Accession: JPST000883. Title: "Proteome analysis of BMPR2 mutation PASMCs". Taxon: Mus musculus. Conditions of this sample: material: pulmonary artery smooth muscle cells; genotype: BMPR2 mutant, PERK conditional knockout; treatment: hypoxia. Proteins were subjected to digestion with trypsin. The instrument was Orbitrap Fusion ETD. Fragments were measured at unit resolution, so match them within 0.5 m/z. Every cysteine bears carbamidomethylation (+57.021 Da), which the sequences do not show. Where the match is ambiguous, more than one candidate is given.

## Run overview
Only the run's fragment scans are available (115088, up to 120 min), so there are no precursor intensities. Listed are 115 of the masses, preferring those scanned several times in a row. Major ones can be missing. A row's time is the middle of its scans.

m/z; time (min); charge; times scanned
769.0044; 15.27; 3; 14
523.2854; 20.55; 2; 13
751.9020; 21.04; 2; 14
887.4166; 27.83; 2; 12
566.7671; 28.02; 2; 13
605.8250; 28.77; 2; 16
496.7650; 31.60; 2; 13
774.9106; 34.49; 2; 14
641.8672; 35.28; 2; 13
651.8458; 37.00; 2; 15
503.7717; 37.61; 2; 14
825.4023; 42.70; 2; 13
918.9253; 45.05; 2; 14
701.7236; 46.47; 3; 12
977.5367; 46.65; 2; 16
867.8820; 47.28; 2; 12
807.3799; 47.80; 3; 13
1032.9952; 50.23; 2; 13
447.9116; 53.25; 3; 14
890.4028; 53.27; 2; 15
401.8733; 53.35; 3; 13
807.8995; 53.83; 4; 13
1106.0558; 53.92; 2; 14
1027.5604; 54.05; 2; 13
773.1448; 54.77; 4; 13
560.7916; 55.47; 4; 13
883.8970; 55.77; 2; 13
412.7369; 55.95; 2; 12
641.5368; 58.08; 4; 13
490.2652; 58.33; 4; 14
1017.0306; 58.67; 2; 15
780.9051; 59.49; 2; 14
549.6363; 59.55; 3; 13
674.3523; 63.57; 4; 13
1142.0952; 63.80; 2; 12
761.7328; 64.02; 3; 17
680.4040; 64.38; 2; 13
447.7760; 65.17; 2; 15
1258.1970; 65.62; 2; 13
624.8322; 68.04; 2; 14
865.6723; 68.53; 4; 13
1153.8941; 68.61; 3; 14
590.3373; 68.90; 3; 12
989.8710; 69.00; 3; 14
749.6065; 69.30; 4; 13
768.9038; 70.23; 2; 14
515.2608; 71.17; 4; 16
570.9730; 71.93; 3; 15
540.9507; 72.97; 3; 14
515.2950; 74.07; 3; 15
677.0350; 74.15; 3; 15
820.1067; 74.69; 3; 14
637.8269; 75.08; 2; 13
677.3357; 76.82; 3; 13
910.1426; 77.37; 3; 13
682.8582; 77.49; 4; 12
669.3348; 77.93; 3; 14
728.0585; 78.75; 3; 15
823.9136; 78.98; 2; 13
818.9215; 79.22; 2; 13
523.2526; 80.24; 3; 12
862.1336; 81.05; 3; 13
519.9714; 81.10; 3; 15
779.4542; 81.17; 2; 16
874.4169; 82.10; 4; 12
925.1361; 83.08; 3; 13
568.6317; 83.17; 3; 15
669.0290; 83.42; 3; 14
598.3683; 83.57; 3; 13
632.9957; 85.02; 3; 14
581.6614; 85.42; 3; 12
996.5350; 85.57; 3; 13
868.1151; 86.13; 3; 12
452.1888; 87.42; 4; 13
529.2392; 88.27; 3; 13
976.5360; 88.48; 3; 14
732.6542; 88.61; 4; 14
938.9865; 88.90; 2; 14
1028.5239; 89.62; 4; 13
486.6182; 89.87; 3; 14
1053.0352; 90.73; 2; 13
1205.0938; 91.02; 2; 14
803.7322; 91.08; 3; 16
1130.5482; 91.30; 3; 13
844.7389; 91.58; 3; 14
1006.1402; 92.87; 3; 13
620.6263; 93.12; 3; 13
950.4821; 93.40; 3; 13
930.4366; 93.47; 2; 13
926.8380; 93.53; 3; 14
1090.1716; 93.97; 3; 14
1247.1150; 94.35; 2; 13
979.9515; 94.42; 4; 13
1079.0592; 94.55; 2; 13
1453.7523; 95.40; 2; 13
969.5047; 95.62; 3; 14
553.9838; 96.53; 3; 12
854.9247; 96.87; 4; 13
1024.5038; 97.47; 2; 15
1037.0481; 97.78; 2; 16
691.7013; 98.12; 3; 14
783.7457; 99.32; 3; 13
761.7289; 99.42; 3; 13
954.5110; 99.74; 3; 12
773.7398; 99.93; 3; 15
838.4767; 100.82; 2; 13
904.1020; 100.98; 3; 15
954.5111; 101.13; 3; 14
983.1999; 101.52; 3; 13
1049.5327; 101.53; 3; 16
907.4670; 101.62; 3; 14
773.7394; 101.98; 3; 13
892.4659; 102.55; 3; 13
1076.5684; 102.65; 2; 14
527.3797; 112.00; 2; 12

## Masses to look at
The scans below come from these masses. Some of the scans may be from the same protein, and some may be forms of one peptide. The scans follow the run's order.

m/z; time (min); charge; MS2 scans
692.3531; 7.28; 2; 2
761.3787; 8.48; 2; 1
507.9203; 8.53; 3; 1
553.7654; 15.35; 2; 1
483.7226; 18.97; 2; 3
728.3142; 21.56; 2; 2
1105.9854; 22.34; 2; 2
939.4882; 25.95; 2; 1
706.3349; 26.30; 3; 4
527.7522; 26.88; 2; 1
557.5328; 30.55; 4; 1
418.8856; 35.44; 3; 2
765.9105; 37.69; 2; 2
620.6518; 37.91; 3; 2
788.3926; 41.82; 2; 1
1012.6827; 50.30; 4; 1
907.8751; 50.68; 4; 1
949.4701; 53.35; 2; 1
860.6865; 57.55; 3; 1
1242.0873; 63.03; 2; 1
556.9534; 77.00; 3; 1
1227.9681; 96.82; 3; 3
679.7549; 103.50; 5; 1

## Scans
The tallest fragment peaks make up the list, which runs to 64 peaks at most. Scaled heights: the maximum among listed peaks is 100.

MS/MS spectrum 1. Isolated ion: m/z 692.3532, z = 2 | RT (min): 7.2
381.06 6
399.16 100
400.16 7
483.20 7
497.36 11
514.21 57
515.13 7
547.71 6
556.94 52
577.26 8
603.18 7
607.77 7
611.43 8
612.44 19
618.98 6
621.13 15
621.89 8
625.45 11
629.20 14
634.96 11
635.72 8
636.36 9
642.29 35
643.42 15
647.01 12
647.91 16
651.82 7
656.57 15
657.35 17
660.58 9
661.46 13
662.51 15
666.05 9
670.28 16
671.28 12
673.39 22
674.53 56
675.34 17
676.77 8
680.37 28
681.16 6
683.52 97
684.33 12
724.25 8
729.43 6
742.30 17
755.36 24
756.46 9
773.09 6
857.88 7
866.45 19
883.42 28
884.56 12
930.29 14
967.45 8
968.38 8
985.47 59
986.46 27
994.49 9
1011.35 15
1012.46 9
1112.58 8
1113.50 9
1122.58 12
Rank 1: AAETQQLKDHSR
Assignment confidence: high, 99%
From: Solute carrier organic anion transporter family member 4A1 (Slco4a1, Q8K078)
Peak assignments: [(381.06, "y3-H2O"), (399.16, "y3"), (400.16, "y3 M+1"), (483.20, "b5-H2O"), (514.21, "y4"), (515.13, "y4 M+1"), (547.71, "y9-H2O 2+"), (556.94, "y9 2+"), (629.20, "b6"), (642.29, "y5"), (643.42, "y5 M+1"), (683.52, "p-H2O 2+"), (724.25, "b7-H2O"), (742.30, "b7"), (755.36, "y6"), (756.46, "y6 M+1"), (866.45, "y7-NH3"), (883.42, "y7"), (884.56, "y7 M+1"), (967.45, "b9-H2O"), (968.38, "b9-NH3"), (985.47, "b9"), (986.46, "b9 M+1"), (994.49, "y8-NH3"), (1011.35, "y8"), (1012.46, "y8 M+1"), (1112.58, "y9"), (1122.58, "b10")]

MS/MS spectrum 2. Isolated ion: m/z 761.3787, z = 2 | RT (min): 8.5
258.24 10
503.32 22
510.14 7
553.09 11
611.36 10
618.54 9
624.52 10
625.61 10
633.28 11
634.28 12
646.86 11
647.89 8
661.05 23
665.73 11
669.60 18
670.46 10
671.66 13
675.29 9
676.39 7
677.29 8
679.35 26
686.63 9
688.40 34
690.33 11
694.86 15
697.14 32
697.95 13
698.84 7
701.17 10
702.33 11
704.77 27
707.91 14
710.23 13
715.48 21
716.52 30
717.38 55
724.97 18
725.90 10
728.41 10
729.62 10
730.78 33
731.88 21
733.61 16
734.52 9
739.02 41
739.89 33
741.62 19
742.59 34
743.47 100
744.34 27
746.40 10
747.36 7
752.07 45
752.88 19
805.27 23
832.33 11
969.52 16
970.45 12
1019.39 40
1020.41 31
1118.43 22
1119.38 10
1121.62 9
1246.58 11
Rank 1: ALACHHDVDVKEK
Assignment confidence: high, 99%
From: Armadillo repeat-containing protein 10 (Armc10, Q9D0L7)
Peak assignments: [(503.32, "y4"), (510.14, "b9 2+"), (553.09, "b5"), (688.40, "b12 2+"), (690.33, "b6"), (717.38, "y6"), (752.07, "p-H2O 2+"), (805.27, "b7"), (832.33, "y7"), (969.52, "y8"), (970.45, "y8 M+1"), (1019.39, "b9"), (1020.41, "b9 M+1"), (1118.43, "b10"), (1119.38, "b10 M+1"), (1246.58, "b11")]

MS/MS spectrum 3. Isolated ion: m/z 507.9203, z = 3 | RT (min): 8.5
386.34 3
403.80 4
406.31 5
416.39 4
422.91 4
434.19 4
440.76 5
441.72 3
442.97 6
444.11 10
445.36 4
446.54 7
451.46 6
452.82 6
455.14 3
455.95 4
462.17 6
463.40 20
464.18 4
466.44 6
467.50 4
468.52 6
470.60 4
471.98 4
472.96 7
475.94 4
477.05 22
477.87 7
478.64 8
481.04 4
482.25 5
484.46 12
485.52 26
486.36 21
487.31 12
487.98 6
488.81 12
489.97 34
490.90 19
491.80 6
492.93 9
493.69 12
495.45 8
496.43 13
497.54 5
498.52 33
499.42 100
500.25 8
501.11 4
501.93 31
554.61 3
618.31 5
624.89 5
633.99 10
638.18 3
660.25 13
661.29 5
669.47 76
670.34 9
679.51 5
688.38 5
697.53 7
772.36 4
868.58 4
Rank 1: ALACHHDVDVKEK
Assignment confidence: fairly high, 90%
From: Armadillo repeat-containing protein 10 (Armc10, Q9D0L7)
Peak assignments: [(484.46, "y12 3+"), (485.52, "y8 2+"), (501.93, "p-H2O 3+"), (618.31, "y5"), (633.99, "y10 2+"), (669.47, "y11 2+")]

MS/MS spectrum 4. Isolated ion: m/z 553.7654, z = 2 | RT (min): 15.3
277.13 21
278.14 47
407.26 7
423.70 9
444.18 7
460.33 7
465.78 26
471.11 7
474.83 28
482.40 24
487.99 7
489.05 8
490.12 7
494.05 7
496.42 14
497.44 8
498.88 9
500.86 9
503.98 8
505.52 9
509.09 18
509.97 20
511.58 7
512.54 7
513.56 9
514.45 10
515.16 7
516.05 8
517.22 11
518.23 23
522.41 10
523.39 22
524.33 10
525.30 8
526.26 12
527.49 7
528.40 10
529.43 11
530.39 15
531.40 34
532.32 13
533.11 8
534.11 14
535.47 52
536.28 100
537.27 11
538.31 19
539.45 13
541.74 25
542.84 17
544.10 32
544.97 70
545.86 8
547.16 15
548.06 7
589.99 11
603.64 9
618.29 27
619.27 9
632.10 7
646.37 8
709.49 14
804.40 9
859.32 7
Rank 1: ASSGWGNATAGK
Assignment confidence: fairly high, 90%
From: Solute carrier organic anion transporter family member 4A1 (Slco4a1, Q8K078)
Peak assignments: [(471.11, "b5-H2O"), (474.83, "y10 2+"), (489.05, "b5"), (518.23, "y11 2+ or a6"), (544.97, "p-H2O 2+"), (618.29, "y7"), (619.27, "y7 M+1"), (804.40, "y8")]

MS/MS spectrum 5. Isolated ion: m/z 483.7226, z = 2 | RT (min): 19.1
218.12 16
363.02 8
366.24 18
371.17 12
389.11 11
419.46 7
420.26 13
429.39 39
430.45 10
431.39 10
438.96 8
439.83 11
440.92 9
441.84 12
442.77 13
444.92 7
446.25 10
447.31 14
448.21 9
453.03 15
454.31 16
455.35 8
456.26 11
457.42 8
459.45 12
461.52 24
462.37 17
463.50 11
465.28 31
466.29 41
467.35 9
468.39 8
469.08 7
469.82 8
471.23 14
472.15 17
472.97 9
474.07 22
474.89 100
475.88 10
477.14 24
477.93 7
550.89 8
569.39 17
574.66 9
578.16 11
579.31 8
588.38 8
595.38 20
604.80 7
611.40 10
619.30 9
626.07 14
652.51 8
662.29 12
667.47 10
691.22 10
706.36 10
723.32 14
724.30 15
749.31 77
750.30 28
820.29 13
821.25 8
Rank 1: GCSCILEK
Assignment confidence: high, 99%
From: Solute carrier organic anion transporter family member 4A1 (Slco4a1, Q8K078)
Peak assignments: [(218.12, "b2"), (389.11, "y3"), (465.28, "b4"), (474.89, "p-H2O 2+"), (578.16, "b5"), (662.29, "y5"), (691.22, "b6"), (749.31, "y6"), (750.30, "y6 M+1"), (820.29, "b7"), (821.25, "b7 M+1")]

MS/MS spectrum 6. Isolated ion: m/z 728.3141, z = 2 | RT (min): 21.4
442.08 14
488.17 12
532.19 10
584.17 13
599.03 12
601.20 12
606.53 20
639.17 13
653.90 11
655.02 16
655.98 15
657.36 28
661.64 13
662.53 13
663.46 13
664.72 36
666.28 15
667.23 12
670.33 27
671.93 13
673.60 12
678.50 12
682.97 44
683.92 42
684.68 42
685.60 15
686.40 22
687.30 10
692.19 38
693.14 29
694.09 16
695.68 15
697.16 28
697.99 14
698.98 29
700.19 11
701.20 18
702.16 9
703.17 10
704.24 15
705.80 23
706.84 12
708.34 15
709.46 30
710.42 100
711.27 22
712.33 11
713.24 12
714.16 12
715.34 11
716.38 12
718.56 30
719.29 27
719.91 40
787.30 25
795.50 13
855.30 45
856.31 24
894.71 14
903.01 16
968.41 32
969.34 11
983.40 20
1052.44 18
Rank 1: AACNAIYCCQPK
Assignment confidence: high, 99%
From: Solute carrier organic anion transporter family member 4A1 (Slco4a1, Q8K078)
Peak assignments: [(488.17, "b5"), (532.19, "y4"), (584.17, "b6-NH3"), (601.20, "b6"), (692.19, "y5"), (719.29, "p-H2O 2+"), (855.30, "y6"), (856.31, "y6 M+1"), (968.41, "y7"), (969.34, "y7 M+1")]

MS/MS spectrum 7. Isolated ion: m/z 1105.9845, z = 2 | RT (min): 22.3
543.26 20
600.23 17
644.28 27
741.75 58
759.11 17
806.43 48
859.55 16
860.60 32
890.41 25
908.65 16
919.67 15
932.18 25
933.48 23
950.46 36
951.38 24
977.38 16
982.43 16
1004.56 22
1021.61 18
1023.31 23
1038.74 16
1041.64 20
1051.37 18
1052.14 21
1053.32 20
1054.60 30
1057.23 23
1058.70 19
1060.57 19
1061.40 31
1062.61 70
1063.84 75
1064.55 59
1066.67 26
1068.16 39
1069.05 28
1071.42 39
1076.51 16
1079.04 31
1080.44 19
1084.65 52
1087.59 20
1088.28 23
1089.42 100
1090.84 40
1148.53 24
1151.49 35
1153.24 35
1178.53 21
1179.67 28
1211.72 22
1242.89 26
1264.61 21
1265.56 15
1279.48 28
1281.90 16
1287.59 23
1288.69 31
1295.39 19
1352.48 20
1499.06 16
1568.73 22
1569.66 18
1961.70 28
Rank 1: HLFTSTSSATDSGCDTPPSSR
Assignment confidence: fairly high, 90%
From: Solute carrier organic anion transporter family member 4A1 (Slco4a1, Q8K078)
Peak assignments: [(543.26, "y5"), (644.28, "y6"), (759.11, "y7"), (932.18, "b9 or b18 2+"), (1148.53, "b11"), (1178.53, "y11"), (1279.48, "y12")]

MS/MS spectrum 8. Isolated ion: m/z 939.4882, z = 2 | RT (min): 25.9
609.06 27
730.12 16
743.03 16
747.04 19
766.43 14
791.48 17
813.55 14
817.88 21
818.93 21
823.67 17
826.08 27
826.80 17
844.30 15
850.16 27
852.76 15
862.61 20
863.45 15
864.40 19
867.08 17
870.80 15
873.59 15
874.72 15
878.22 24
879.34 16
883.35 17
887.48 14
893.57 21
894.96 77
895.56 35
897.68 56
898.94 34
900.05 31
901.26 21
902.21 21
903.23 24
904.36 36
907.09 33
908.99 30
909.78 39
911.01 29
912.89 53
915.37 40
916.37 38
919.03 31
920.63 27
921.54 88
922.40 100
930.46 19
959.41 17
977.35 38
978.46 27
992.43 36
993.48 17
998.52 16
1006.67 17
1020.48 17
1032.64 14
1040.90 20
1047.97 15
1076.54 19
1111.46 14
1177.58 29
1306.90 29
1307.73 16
Rank 1: LLCGKETVVTSTTEPSR
Assignment confidence: fairly high, 90%
From: Glucosidase 2 subunit beta (Prkcsh, O08795)
Peak assignments: [(878.22, "y8"), (879.34, "y8 M+1"), (883.35, "b8-H2O or y16 2+"), (930.46, "p-H2O 2+"), (977.35, "y9"), (978.46, "y9 M+1"), (1076.54, "y10"), (1177.58, "y11")]

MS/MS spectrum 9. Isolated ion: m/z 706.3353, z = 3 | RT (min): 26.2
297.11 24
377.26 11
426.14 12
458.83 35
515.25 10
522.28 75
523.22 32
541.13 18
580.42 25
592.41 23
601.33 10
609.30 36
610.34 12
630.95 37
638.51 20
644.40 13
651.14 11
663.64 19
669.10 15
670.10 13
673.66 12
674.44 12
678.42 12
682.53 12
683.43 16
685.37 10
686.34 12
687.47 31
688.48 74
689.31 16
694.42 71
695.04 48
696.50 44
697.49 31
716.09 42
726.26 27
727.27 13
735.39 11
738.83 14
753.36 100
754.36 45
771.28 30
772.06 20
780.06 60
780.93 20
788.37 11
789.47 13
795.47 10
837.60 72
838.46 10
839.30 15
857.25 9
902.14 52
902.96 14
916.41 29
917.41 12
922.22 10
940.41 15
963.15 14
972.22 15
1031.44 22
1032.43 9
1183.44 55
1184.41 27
Rank 1: EGQEDQGLTKDYGSSPLHR
Assignment confidence: high, 99%
From: Polypyrimidine tract-binding protein 1 (Ptbp1, P17225)
Peak assignments: [(297.11, "b3-H2O"), (377.26, "y7 2+"), (426.14, "b4-H2O"), (458.83, "y12 3+ or y8 2+"), (522.28, "y4"), (523.22, "y4 M+1"), (541.13, "b5-H2O"), (580.42, "y10 2+"), (601.33, "b11 2+"), (609.30, "y5"), (610.34, "y5 M+1"), (630.95, "y11 2+"), (663.64, "y18 3+"), (678.42, "y12-H2O 2+ or y6-H2O"), (687.47, "y12 2+"), (696.50, "y6"), (716.09, "y13 2+"), (726.26, "b7-H2O"), (727.27, "b7-H2O M+1"), (735.39, "y7-H2O"), (753.36, "y7"), (754.36, "y7 M+1"), (780.06, "y14 2+"), (789.47, "b15-H2O 2+"), (837.60, "y15 2+"), (839.30, "b8-H2O"), (857.25, "b8"), (902.14, "y16 2+"), (916.41, "y8"), (917.41, "y8 M+1"), (940.41, "b9-H2O"), (963.15, "b18-H2O 2+"), (972.22, "b18 2+"), (1031.44, "y9"), (1032.43, "y9 M+1"), (1183.44, "b11-H2O"), (1184.41, "b11-H2O M+1")]

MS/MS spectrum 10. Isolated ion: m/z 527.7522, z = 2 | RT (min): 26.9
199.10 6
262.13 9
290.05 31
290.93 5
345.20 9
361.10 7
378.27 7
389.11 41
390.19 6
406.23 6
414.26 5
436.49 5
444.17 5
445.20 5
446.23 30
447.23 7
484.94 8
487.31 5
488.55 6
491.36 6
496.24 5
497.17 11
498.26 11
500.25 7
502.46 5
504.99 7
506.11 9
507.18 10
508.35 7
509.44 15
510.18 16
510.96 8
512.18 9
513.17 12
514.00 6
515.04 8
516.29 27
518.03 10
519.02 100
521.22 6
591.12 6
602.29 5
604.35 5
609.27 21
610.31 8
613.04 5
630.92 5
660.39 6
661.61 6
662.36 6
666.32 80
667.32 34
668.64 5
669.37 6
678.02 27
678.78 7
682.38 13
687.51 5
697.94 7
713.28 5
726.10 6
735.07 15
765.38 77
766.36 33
Rank 1: CEVGYTGLR
Assignment confidence: high, 99%
From: Proepiregulin (Ereg, Q61521)
Peak assignments: [(262.13, "a2"), (290.05, "b2"), (345.20, "y3"), (361.10, "a3"), (389.11, "b3"), (390.19, "b3 M+1"), (446.23, "y4"), (447.23, "y4 M+1"), (519.02, "p-H2O 2+"), (609.27, "y5"), (610.31, "y5 M+1"), (666.32, "y6"), (667.32, "y6 M+1"), (765.38, "y7"), (766.36, "y7 M+1")]

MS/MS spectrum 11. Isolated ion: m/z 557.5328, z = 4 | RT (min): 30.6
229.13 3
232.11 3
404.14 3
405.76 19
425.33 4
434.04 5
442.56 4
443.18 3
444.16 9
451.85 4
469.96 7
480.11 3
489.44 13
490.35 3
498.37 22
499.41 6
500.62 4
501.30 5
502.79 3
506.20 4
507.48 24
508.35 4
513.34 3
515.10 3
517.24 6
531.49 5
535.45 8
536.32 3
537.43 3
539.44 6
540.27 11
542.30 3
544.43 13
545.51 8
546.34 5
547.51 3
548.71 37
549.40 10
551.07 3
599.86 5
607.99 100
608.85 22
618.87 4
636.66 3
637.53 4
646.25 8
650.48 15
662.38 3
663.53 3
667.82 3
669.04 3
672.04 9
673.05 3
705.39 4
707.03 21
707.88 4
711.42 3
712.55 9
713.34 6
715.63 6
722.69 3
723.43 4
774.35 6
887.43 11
Rank 1: SAHGTLGSSSQPLFEPQAEKR
Assignment confidence: fairly high, 90%
From: Solute carrier organic anion transporter family member 4A1 (Slco4a1, Q8K078)
Peak assignments: [(405.76, "y10 3+"), (498.37, "b11-H2O 2+"), (507.48, "b11 2+"), (535.45, "y14 3+"), (548.71, "y15-H2O 3+ or y15-NH3 3+"), (549.40, "b6-H2O"), (607.99, "y10 2+"), (672.04, "y11 2+"), (887.43, "y16 2+")]

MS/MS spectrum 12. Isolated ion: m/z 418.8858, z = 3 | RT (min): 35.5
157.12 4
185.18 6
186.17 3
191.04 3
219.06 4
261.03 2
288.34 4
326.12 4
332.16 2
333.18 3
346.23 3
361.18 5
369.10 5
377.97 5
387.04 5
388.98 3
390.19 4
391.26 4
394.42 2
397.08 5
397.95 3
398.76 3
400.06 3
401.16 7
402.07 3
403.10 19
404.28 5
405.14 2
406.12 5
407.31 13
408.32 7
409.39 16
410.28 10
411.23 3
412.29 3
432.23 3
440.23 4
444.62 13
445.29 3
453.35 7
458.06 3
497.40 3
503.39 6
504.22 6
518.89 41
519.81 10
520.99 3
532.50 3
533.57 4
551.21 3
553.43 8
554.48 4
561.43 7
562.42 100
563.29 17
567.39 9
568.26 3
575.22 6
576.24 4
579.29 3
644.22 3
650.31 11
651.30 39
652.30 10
Rank 1: MSMTLSSLKEK
Assignment confidence: high, 99%
From: Cytosolic phospholipase A2 (Pla2g4a, P47713)
Peak assignments: [(219.06, "b2"), (403.10, "y7 2+"), (518.89, "y9 2+"), (553.43, "y10-H2O 2+"), (562.42, "y10 2+"), (651.30, "b6"), (652.30, "b6 M+1")]

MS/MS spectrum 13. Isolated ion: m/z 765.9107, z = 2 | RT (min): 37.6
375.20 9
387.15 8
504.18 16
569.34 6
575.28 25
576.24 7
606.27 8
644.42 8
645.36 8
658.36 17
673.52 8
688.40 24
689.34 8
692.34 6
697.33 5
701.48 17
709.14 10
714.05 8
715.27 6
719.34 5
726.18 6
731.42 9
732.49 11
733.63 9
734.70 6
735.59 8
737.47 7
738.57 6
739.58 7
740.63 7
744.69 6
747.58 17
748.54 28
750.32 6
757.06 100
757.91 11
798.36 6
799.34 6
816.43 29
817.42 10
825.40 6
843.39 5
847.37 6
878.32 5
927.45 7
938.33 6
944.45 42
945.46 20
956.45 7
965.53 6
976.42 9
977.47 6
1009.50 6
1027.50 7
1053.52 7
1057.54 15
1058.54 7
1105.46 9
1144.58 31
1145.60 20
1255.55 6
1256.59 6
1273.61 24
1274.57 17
Rank 1: EKESLQQLAEVTR
Assignment confidence: high, 99%
From: Glucosidase 2 subunit beta (Prkcsh, O08795)
Peak assignments: [(375.20, "y3"), (387.15, "b3"), (504.18, "y4"), (569.34, "b5-H2O"), (575.28, "y5"), (576.24, "y5 M+1"), (688.40, "y6"), (689.34, "y6 M+1"), (697.33, "b6-H2O"), (701.48, "y12 2+"), (715.27, "b6"), (757.06, "p-H2O 2+"), (798.36, "y7-H2O"), (816.43, "y7"), (817.42, "y7 M+1"), (825.40, "b7-H2O"), (843.39, "b7"), (927.45, "y8-NH3"), (944.45, "y8"), (945.46, "y8 M+1"), (956.45, "b8"), (1009.50, "b9-H2O"), (1027.50, "b9"), (1057.54, "y9"), (1058.54, "y9 M+1"), (1144.58, "y10"), (1145.60, "y10 M+1"), (1273.61, "y11"), (1274.57, "y11 M+1")]

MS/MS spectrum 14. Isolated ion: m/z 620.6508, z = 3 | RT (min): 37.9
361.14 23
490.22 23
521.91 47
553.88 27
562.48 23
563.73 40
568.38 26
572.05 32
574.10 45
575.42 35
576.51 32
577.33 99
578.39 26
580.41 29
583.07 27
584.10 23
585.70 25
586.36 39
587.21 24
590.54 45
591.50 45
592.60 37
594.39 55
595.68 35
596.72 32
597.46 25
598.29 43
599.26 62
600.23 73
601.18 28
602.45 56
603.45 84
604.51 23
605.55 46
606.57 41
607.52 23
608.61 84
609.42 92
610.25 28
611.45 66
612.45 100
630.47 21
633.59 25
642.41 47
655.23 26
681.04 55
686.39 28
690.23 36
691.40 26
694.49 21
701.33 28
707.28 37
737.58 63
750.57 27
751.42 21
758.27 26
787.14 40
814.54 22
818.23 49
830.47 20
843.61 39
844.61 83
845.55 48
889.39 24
Rank 1: AGRELQSTQAQLSEWR
Assignment confidence: high, 99%
From: Myosin-14 (Myh14, Q6URW6)
Peak assignments: [(361.14, "y2"), (490.22, "y3"), (521.91, "b10 2+"), (577.33, "y4"), (578.39, "y4 M+1"), (585.70, "b11 2+"), (603.45, "y10 2+"), (642.41, "b12 2+"), (655.23, "b6"), (690.23, "y5"), (750.57, "b14 2+"), (818.23, "y6"), (843.61, "b15 2+ or b8"), (889.39, "y7")]

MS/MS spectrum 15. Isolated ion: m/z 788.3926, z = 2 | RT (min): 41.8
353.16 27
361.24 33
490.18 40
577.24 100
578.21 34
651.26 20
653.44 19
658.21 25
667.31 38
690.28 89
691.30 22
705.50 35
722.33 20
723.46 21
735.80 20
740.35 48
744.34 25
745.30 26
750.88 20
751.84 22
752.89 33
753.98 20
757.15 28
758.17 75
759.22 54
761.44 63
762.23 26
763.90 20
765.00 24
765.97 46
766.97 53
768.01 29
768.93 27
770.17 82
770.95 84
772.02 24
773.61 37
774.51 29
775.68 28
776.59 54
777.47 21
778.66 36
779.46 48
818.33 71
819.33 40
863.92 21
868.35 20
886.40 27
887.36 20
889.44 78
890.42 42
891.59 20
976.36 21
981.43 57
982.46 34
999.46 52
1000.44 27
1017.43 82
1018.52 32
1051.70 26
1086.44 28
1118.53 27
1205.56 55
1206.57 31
Compared with scan 14, the neutral mass is about 284.16 Da lighter. Recurring here: that scan's y2, y3, y4, y5, y6 and y7.
Rank 1: ELQSTQAQLSEWR
Assignment confidence: high, 99%
From: Myosin-14 (Myh14, Q6URW6)
Peak assignments: [(353.16, "b3-H2O"), (361.24, "y2"), (490.18, "y3"), (577.24, "y4"), (578.21, "y4 M+1"), (667.31, "y11 2+"), (690.28, "y5"), (691.30, "y5 M+1"), (740.35, "b7-H2O"), (758.17, "b7"), (779.46, "p-H2O 2+"), (818.33, "y6"), (819.33, "y6 M+1"), (868.35, "b8-H2O"), (886.40, "b8"), (889.44, "y7"), (890.42, "y7 M+1"), (981.43, "b9-H2O"), (982.46, "b9-H2O M+1"), (999.46, "b9"), (1017.43, "y8"), (1018.52, "y8 M+1"), (1086.44, "b10"), (1118.53, "y9"), (1205.56, "y10"), (1206.57, "y10 M+1")]

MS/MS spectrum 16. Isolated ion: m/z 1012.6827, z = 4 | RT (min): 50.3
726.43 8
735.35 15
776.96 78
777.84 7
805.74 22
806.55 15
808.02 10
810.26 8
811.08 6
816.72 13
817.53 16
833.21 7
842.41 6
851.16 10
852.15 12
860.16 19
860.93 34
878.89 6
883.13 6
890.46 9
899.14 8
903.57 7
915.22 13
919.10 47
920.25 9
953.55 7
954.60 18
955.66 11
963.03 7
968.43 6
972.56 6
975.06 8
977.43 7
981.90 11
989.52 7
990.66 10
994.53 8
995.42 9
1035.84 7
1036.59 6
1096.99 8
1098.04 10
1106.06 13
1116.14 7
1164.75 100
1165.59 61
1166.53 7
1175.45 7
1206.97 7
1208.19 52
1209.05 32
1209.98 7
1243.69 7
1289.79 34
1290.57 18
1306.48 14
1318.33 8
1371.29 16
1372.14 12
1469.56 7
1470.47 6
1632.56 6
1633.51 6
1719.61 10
Rank 1: HYSPLCGSDGTMYYSPCYAGCPADAETDLGGQKVYR picked at isotope +1
Assignment confidence: fairly high, 90%
From: Solute carrier organic anion transporter family member 4A1 (Slco4a1, Q8K078)
Peak assignments: [(735.35, "b13 2+"), (776.96, "y21 3+"), (805.74, "y22 3+"), (816.72, "b14 2+"), (860.16, "y23 3+ or b15 2+"), (890.46, "y16 2+"), (903.57, "y8-NH3"), (919.10, "y17 2+"), (954.60, "y18 2+"), (1106.06, "b19 2+"), (1116.14, "y20 2+"), (1164.75, "y21 2+"), (1175.45, "b11"), (1208.19, "y22 2+"), (1289.79, "y23 2+"), (1306.48, "b12"), (1371.29, "y24 2+"), (1469.56, "b13"), (1470.47, "b13 M+1"), (1632.56, "b14"), (1633.51, "b14 M+1"), (1719.61, "b15")]

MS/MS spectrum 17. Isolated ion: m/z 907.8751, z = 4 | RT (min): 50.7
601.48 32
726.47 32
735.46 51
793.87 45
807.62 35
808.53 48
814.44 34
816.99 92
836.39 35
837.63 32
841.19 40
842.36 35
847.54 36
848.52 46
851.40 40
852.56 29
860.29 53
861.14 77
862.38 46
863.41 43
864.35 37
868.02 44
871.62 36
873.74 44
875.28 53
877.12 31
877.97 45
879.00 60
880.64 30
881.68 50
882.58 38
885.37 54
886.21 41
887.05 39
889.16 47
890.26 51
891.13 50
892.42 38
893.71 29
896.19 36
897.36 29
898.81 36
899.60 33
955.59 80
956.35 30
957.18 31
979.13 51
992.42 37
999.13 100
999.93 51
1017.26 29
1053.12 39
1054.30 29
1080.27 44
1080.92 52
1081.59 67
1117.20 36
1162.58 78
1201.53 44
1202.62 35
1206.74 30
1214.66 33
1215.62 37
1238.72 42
Rank 1: HYSPLCGSDGTMYYSPCYAGCPADAETDLGGQK
Assignment confidence: low, 60%
From: Solute carrier organic anion transporter family member 4A1 (Slco4a1, Q8K078), if the peptide is right
Peak assignments: [(847.54, "y8"), (955.59, "y18 2+"), (999.13, "y19 2+"), (1017.26, "b9"), (1201.53, "y12"), (1202.62, "y12 M+1"), (1214.66, "b21 2+")]

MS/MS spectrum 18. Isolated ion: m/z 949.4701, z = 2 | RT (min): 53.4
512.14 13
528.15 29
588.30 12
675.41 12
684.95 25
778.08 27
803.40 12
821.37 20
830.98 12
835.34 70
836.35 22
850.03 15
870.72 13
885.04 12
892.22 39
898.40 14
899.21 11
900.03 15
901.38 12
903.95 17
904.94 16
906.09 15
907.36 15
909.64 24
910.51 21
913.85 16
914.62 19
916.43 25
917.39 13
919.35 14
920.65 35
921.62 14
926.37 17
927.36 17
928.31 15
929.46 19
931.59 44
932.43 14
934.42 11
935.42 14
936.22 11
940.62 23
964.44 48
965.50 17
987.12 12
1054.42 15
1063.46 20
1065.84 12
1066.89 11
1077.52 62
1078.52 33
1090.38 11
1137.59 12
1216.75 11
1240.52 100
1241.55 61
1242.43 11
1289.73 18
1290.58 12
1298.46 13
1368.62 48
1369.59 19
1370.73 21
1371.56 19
Rank 1: DIDSVKYLECSALTQR
Assignment confidence: high, 99%
From: Ras-related C3 botulinum toxin substrate 2 (Rac2, Q05144)
Peak assignments: [(512.14, "b5-H2O"), (588.30, "y5"), (675.41, "y6"), (684.95, "y11 2+"), (778.08, "y13 2+"), (803.40, "b7-H2O"), (821.37, "b7"), (835.34, "y7"), (836.35, "y7 M+1"), (892.22, "y15 2+"), (916.43, "b8-H2O"), (934.42, "b8"), (940.62, "p-H2O 2+"), (964.44, "y8"), (965.50, "y8 M+1"), (1063.46, "b9"), (1077.52, "y9"), (1078.52, "y9 M+1"), (1240.52, "y10"), (1241.55, "y10 M+1"), (1368.62, "y11"), (1369.59, "y11 M+1")]

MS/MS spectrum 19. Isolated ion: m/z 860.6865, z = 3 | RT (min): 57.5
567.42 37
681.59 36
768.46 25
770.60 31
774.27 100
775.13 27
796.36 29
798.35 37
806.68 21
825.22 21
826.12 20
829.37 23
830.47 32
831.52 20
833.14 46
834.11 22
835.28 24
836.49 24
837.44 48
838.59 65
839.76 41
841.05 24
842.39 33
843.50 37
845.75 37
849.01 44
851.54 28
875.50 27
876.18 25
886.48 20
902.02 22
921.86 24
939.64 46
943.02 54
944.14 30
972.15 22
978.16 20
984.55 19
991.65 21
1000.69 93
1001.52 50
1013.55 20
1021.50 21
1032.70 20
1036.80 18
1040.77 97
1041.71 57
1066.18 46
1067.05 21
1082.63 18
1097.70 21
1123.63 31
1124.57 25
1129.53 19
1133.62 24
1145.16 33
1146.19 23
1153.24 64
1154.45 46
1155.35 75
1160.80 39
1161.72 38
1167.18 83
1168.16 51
Rank 1: CSSDMDGYCLHGQCIYLVDMR
Assignment confidence: fairly high, 90%
From: Proepiregulin (Ereg, Q61521)
Peak assignments: [(796.36, "y6"), (833.14, "y13 2+"), (836.49, "b14 2+"), (943.02, "y15 2+"), (1000.69, "y16 2+"), (1066.18, "y17 2+"), (1123.63, "y18 2+"), (1167.18, "y19 2+")]

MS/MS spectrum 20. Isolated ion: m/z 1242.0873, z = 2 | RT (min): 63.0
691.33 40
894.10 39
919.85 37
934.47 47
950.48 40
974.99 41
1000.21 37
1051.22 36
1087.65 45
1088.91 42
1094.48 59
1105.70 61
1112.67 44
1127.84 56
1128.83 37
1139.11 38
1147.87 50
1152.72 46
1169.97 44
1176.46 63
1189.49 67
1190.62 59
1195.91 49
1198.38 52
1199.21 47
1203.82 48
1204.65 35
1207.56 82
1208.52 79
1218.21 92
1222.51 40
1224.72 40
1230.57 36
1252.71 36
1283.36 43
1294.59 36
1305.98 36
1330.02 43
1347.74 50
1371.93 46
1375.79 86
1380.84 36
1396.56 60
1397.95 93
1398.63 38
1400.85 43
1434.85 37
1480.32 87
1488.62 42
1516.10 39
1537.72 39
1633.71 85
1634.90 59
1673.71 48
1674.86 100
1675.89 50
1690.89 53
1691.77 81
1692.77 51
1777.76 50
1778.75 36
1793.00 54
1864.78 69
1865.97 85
Rank 1: EVQYVSSGPQNSLCGWQAFTPK
Assignment confidence: fairly high, 90%
From: Solute carrier organic anion transporter family member 4A1 (Slco4a1, Q8K078)
Peak assignments: [(691.33, "y6"), (934.47, "y8"), (1094.48, "y9"), (1189.49, "b11"), (1190.62, "b11 M+1"), (1207.56, "y10"), (1208.52, "y10 M+1"), (1294.59, "y11"), (1633.71, "y14"), (1634.90, "y14 M+1"), (1690.89, "y15"), (1777.76, "y16"), (1778.75, "y16 M+1"), (1864.78, "y17"), (1865.97, "y17 M+1")]

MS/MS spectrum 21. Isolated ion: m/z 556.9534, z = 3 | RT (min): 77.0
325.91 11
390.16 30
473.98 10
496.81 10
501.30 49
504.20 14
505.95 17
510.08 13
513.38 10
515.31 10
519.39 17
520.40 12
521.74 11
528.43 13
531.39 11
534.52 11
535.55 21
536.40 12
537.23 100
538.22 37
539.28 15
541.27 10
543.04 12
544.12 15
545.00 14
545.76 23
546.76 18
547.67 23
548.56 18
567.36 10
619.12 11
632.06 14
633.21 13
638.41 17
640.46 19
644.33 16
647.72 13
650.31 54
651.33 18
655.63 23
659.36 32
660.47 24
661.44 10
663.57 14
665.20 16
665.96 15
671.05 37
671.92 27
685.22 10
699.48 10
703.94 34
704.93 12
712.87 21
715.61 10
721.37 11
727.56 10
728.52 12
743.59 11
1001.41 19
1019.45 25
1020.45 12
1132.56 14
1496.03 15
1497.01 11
Rank 1: MLMALVSDSALFNTR
Assignment confidence: high, 99%
From: Cytosolic phospholipase A2 (Pla2g4a, P47713)
Peak assignments: [(390.16, "y3"), (496.81, "y9-H2O 2+"), (501.30, "b10-H2O 2+"), (505.95, "y9 2+"), (537.23, "y4"), (538.22, "y4 M+1"), (638.41, "y12-H2O 2+"), (640.46, "b12 2+"), (650.31, "y5"), (651.33, "y5 M+1"), (659.36, "b6"), (703.94, "y13-H2O 2+"), (712.87, "y13 2+"), (721.37, "y6"), (1001.41, "b10-H2O"), (1019.45, "b10"), (1020.45, "b10 M+1"), (1132.56, "b11")]

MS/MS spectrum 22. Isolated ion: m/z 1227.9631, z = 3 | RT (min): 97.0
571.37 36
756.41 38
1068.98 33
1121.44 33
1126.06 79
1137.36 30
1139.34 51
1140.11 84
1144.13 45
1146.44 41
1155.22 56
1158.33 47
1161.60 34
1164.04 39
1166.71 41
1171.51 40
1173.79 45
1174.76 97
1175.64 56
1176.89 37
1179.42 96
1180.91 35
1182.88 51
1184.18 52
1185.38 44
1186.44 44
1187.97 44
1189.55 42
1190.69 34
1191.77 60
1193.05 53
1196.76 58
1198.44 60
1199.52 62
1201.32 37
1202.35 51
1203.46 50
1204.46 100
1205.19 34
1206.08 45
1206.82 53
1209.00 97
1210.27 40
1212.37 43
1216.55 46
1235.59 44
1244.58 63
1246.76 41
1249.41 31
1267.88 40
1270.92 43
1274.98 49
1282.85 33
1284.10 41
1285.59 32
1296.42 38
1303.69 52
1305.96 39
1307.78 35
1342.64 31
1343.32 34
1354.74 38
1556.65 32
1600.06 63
Rank 1: AQAALQAVN[Deamidated]SVQSGNLALAASAAAVDAGMAMAGQSPVLR
Assignment confidence: very low, 10%
Not ruled out: AQAALQ[Deamidated]AVNSVQSGNLALAASAAAVDAGMAMAGQSPVLR, very low, 5%; AQAALQAVNSVQ[Deamidated]SGNLALAASAAAVDAGMAMAGQSPVLR, very low, 5%; AQ[Deamidated]AALQAVNSVQSGNLALAASAAAVDAGMAMAGQSPVLR, very low, 5%
The peaks do not settle the modification site.
From: Polypyrimidine tract-binding protein 1 (Ptbp1, P17225), if the peptide is right
Peak assignments, taking the likeliest candidate: [(571.37, "y5"), (756.41, "y7"), (1140.11, "b25 2+"), (1600.06, "b35 2+")]

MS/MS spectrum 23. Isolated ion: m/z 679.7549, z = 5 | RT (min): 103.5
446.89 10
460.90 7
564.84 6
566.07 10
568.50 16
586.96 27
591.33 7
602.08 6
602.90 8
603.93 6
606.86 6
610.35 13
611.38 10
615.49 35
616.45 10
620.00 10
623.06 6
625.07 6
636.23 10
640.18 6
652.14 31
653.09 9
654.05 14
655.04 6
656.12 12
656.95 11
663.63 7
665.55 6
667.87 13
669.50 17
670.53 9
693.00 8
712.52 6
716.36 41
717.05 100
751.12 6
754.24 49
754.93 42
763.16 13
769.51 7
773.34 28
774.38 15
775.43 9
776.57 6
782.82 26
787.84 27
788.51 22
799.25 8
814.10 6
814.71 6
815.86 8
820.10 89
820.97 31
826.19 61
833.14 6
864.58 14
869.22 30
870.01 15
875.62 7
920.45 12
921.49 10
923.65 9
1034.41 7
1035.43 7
Rank 1: LHDLMYFNTLNNIDVIKDAIVESIEYRR
Assignment confidence: fairly high, 90%
From: Cytosolic phospholipase A2 (Pla2g4a, P47713)
Peak assignments: [(460.90, "b7 2+"), (568.50, "b9 2+"), (610.35, "b5"), (716.36, "y18 3+"), (754.24, "y19 3+"), (773.34, "b6"), (774.38, "b6 M+1"), (826.19, "y21 3+"), (920.45, "b7"), (1034.41, "b8")]

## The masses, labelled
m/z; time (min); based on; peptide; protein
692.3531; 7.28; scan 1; AAETQQLKDHSR; Slco4a1
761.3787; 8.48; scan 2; ALACHHDVDVKEK; Armc10
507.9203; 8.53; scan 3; ALACHHDVDVKEK; Armc10
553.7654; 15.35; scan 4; ASSGWGNATAGK; Slco4a1
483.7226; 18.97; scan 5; GCSCILEK; Slco4a1
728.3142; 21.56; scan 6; AACNAIYCCQPK; Slco4a1
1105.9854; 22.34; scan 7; HLFTSTSSATDSGCDTPPSSR; Slco4a1
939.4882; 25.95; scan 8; LLCGKETVVTSTTEPSR; Prkcsh
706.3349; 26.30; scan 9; EGQEDQGLTKDYGSSPLHR; Ptbp1
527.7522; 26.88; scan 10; CEVGYTGLR; Ereg
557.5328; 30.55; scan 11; SAHGTLGSSSQPLFEPQAEKR; Slco4a1
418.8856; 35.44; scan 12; MSMTLSSLKEK; Pla2g4a
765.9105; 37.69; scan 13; EKESLQQLAEVTR; Prkcsh
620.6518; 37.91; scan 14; AGRELQSTQAQLSEWR; Myh14
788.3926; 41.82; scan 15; ELQSTQAQLSEWR; Myh14
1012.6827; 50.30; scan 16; HYSPLCGSDGTMYYSPCYAGCPADAETDLGGQKVYR picked at isotope +1; Slco4a1
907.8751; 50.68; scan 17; HYSPLCGSDGTMYYSPCYAGCPADAETDLGGQK (uncertain); Slco4a1, if the peptide is right
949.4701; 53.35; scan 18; DIDSVKYLECSALTQR; Rac2
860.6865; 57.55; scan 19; CSSDMDGYCLHGQCIYLVDMR; Ereg
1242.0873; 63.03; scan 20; EVQYVSSGPQNSLCGWQAFTPK; Slco4a1
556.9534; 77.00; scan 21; MLMALVSDSALFNTR; Pla2g4a
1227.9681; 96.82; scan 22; AQAALQAVN[Deamidated]SVQSGNLALAASAAAVDAGMAMAGQSPVLR (only a guess); Ptbp1, if the peptide is right
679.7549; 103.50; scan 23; LHDLMYFNTLNNIDVIKDAIVESIEYRR; Pla2g4a

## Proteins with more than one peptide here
- Scans 1, 4, 5, 6, 7, 11, 16 and 20: 8 peptides of Solute carrier organic anion transporter family member 4A1 (Slco4a1, Q8K078). These scans cover residues 17-37, 45-65, 72-93, 348-359 and 504-571 of its 723 residues. Scan 17 may belong here too.
- Scans 8 and 13: 2 peptides of Glucosidase 2 subunit beta (Prkcsh, O08795). These scans cover residues 123-135 and 476-492 of its 521 residues.
- Scans 10 and 19: 2 peptides of Proepiregulin (Ereg, Q61521). These scans cover residues 61-81 and 87-95 of its 162 residues.
- Scans 12, 21 and 23: 3 peptides of Cytosolic phospholipase A2 (Pla2g4a, P47713). These scans cover residues 308-318, 468-482 and 692-719 of its 748 residues.
- Scans 14 and 15: 2 peptides of Myosin-14 (Myh14, Q6URW6). These scans cover residues 1383-1398 of its 2000 residues.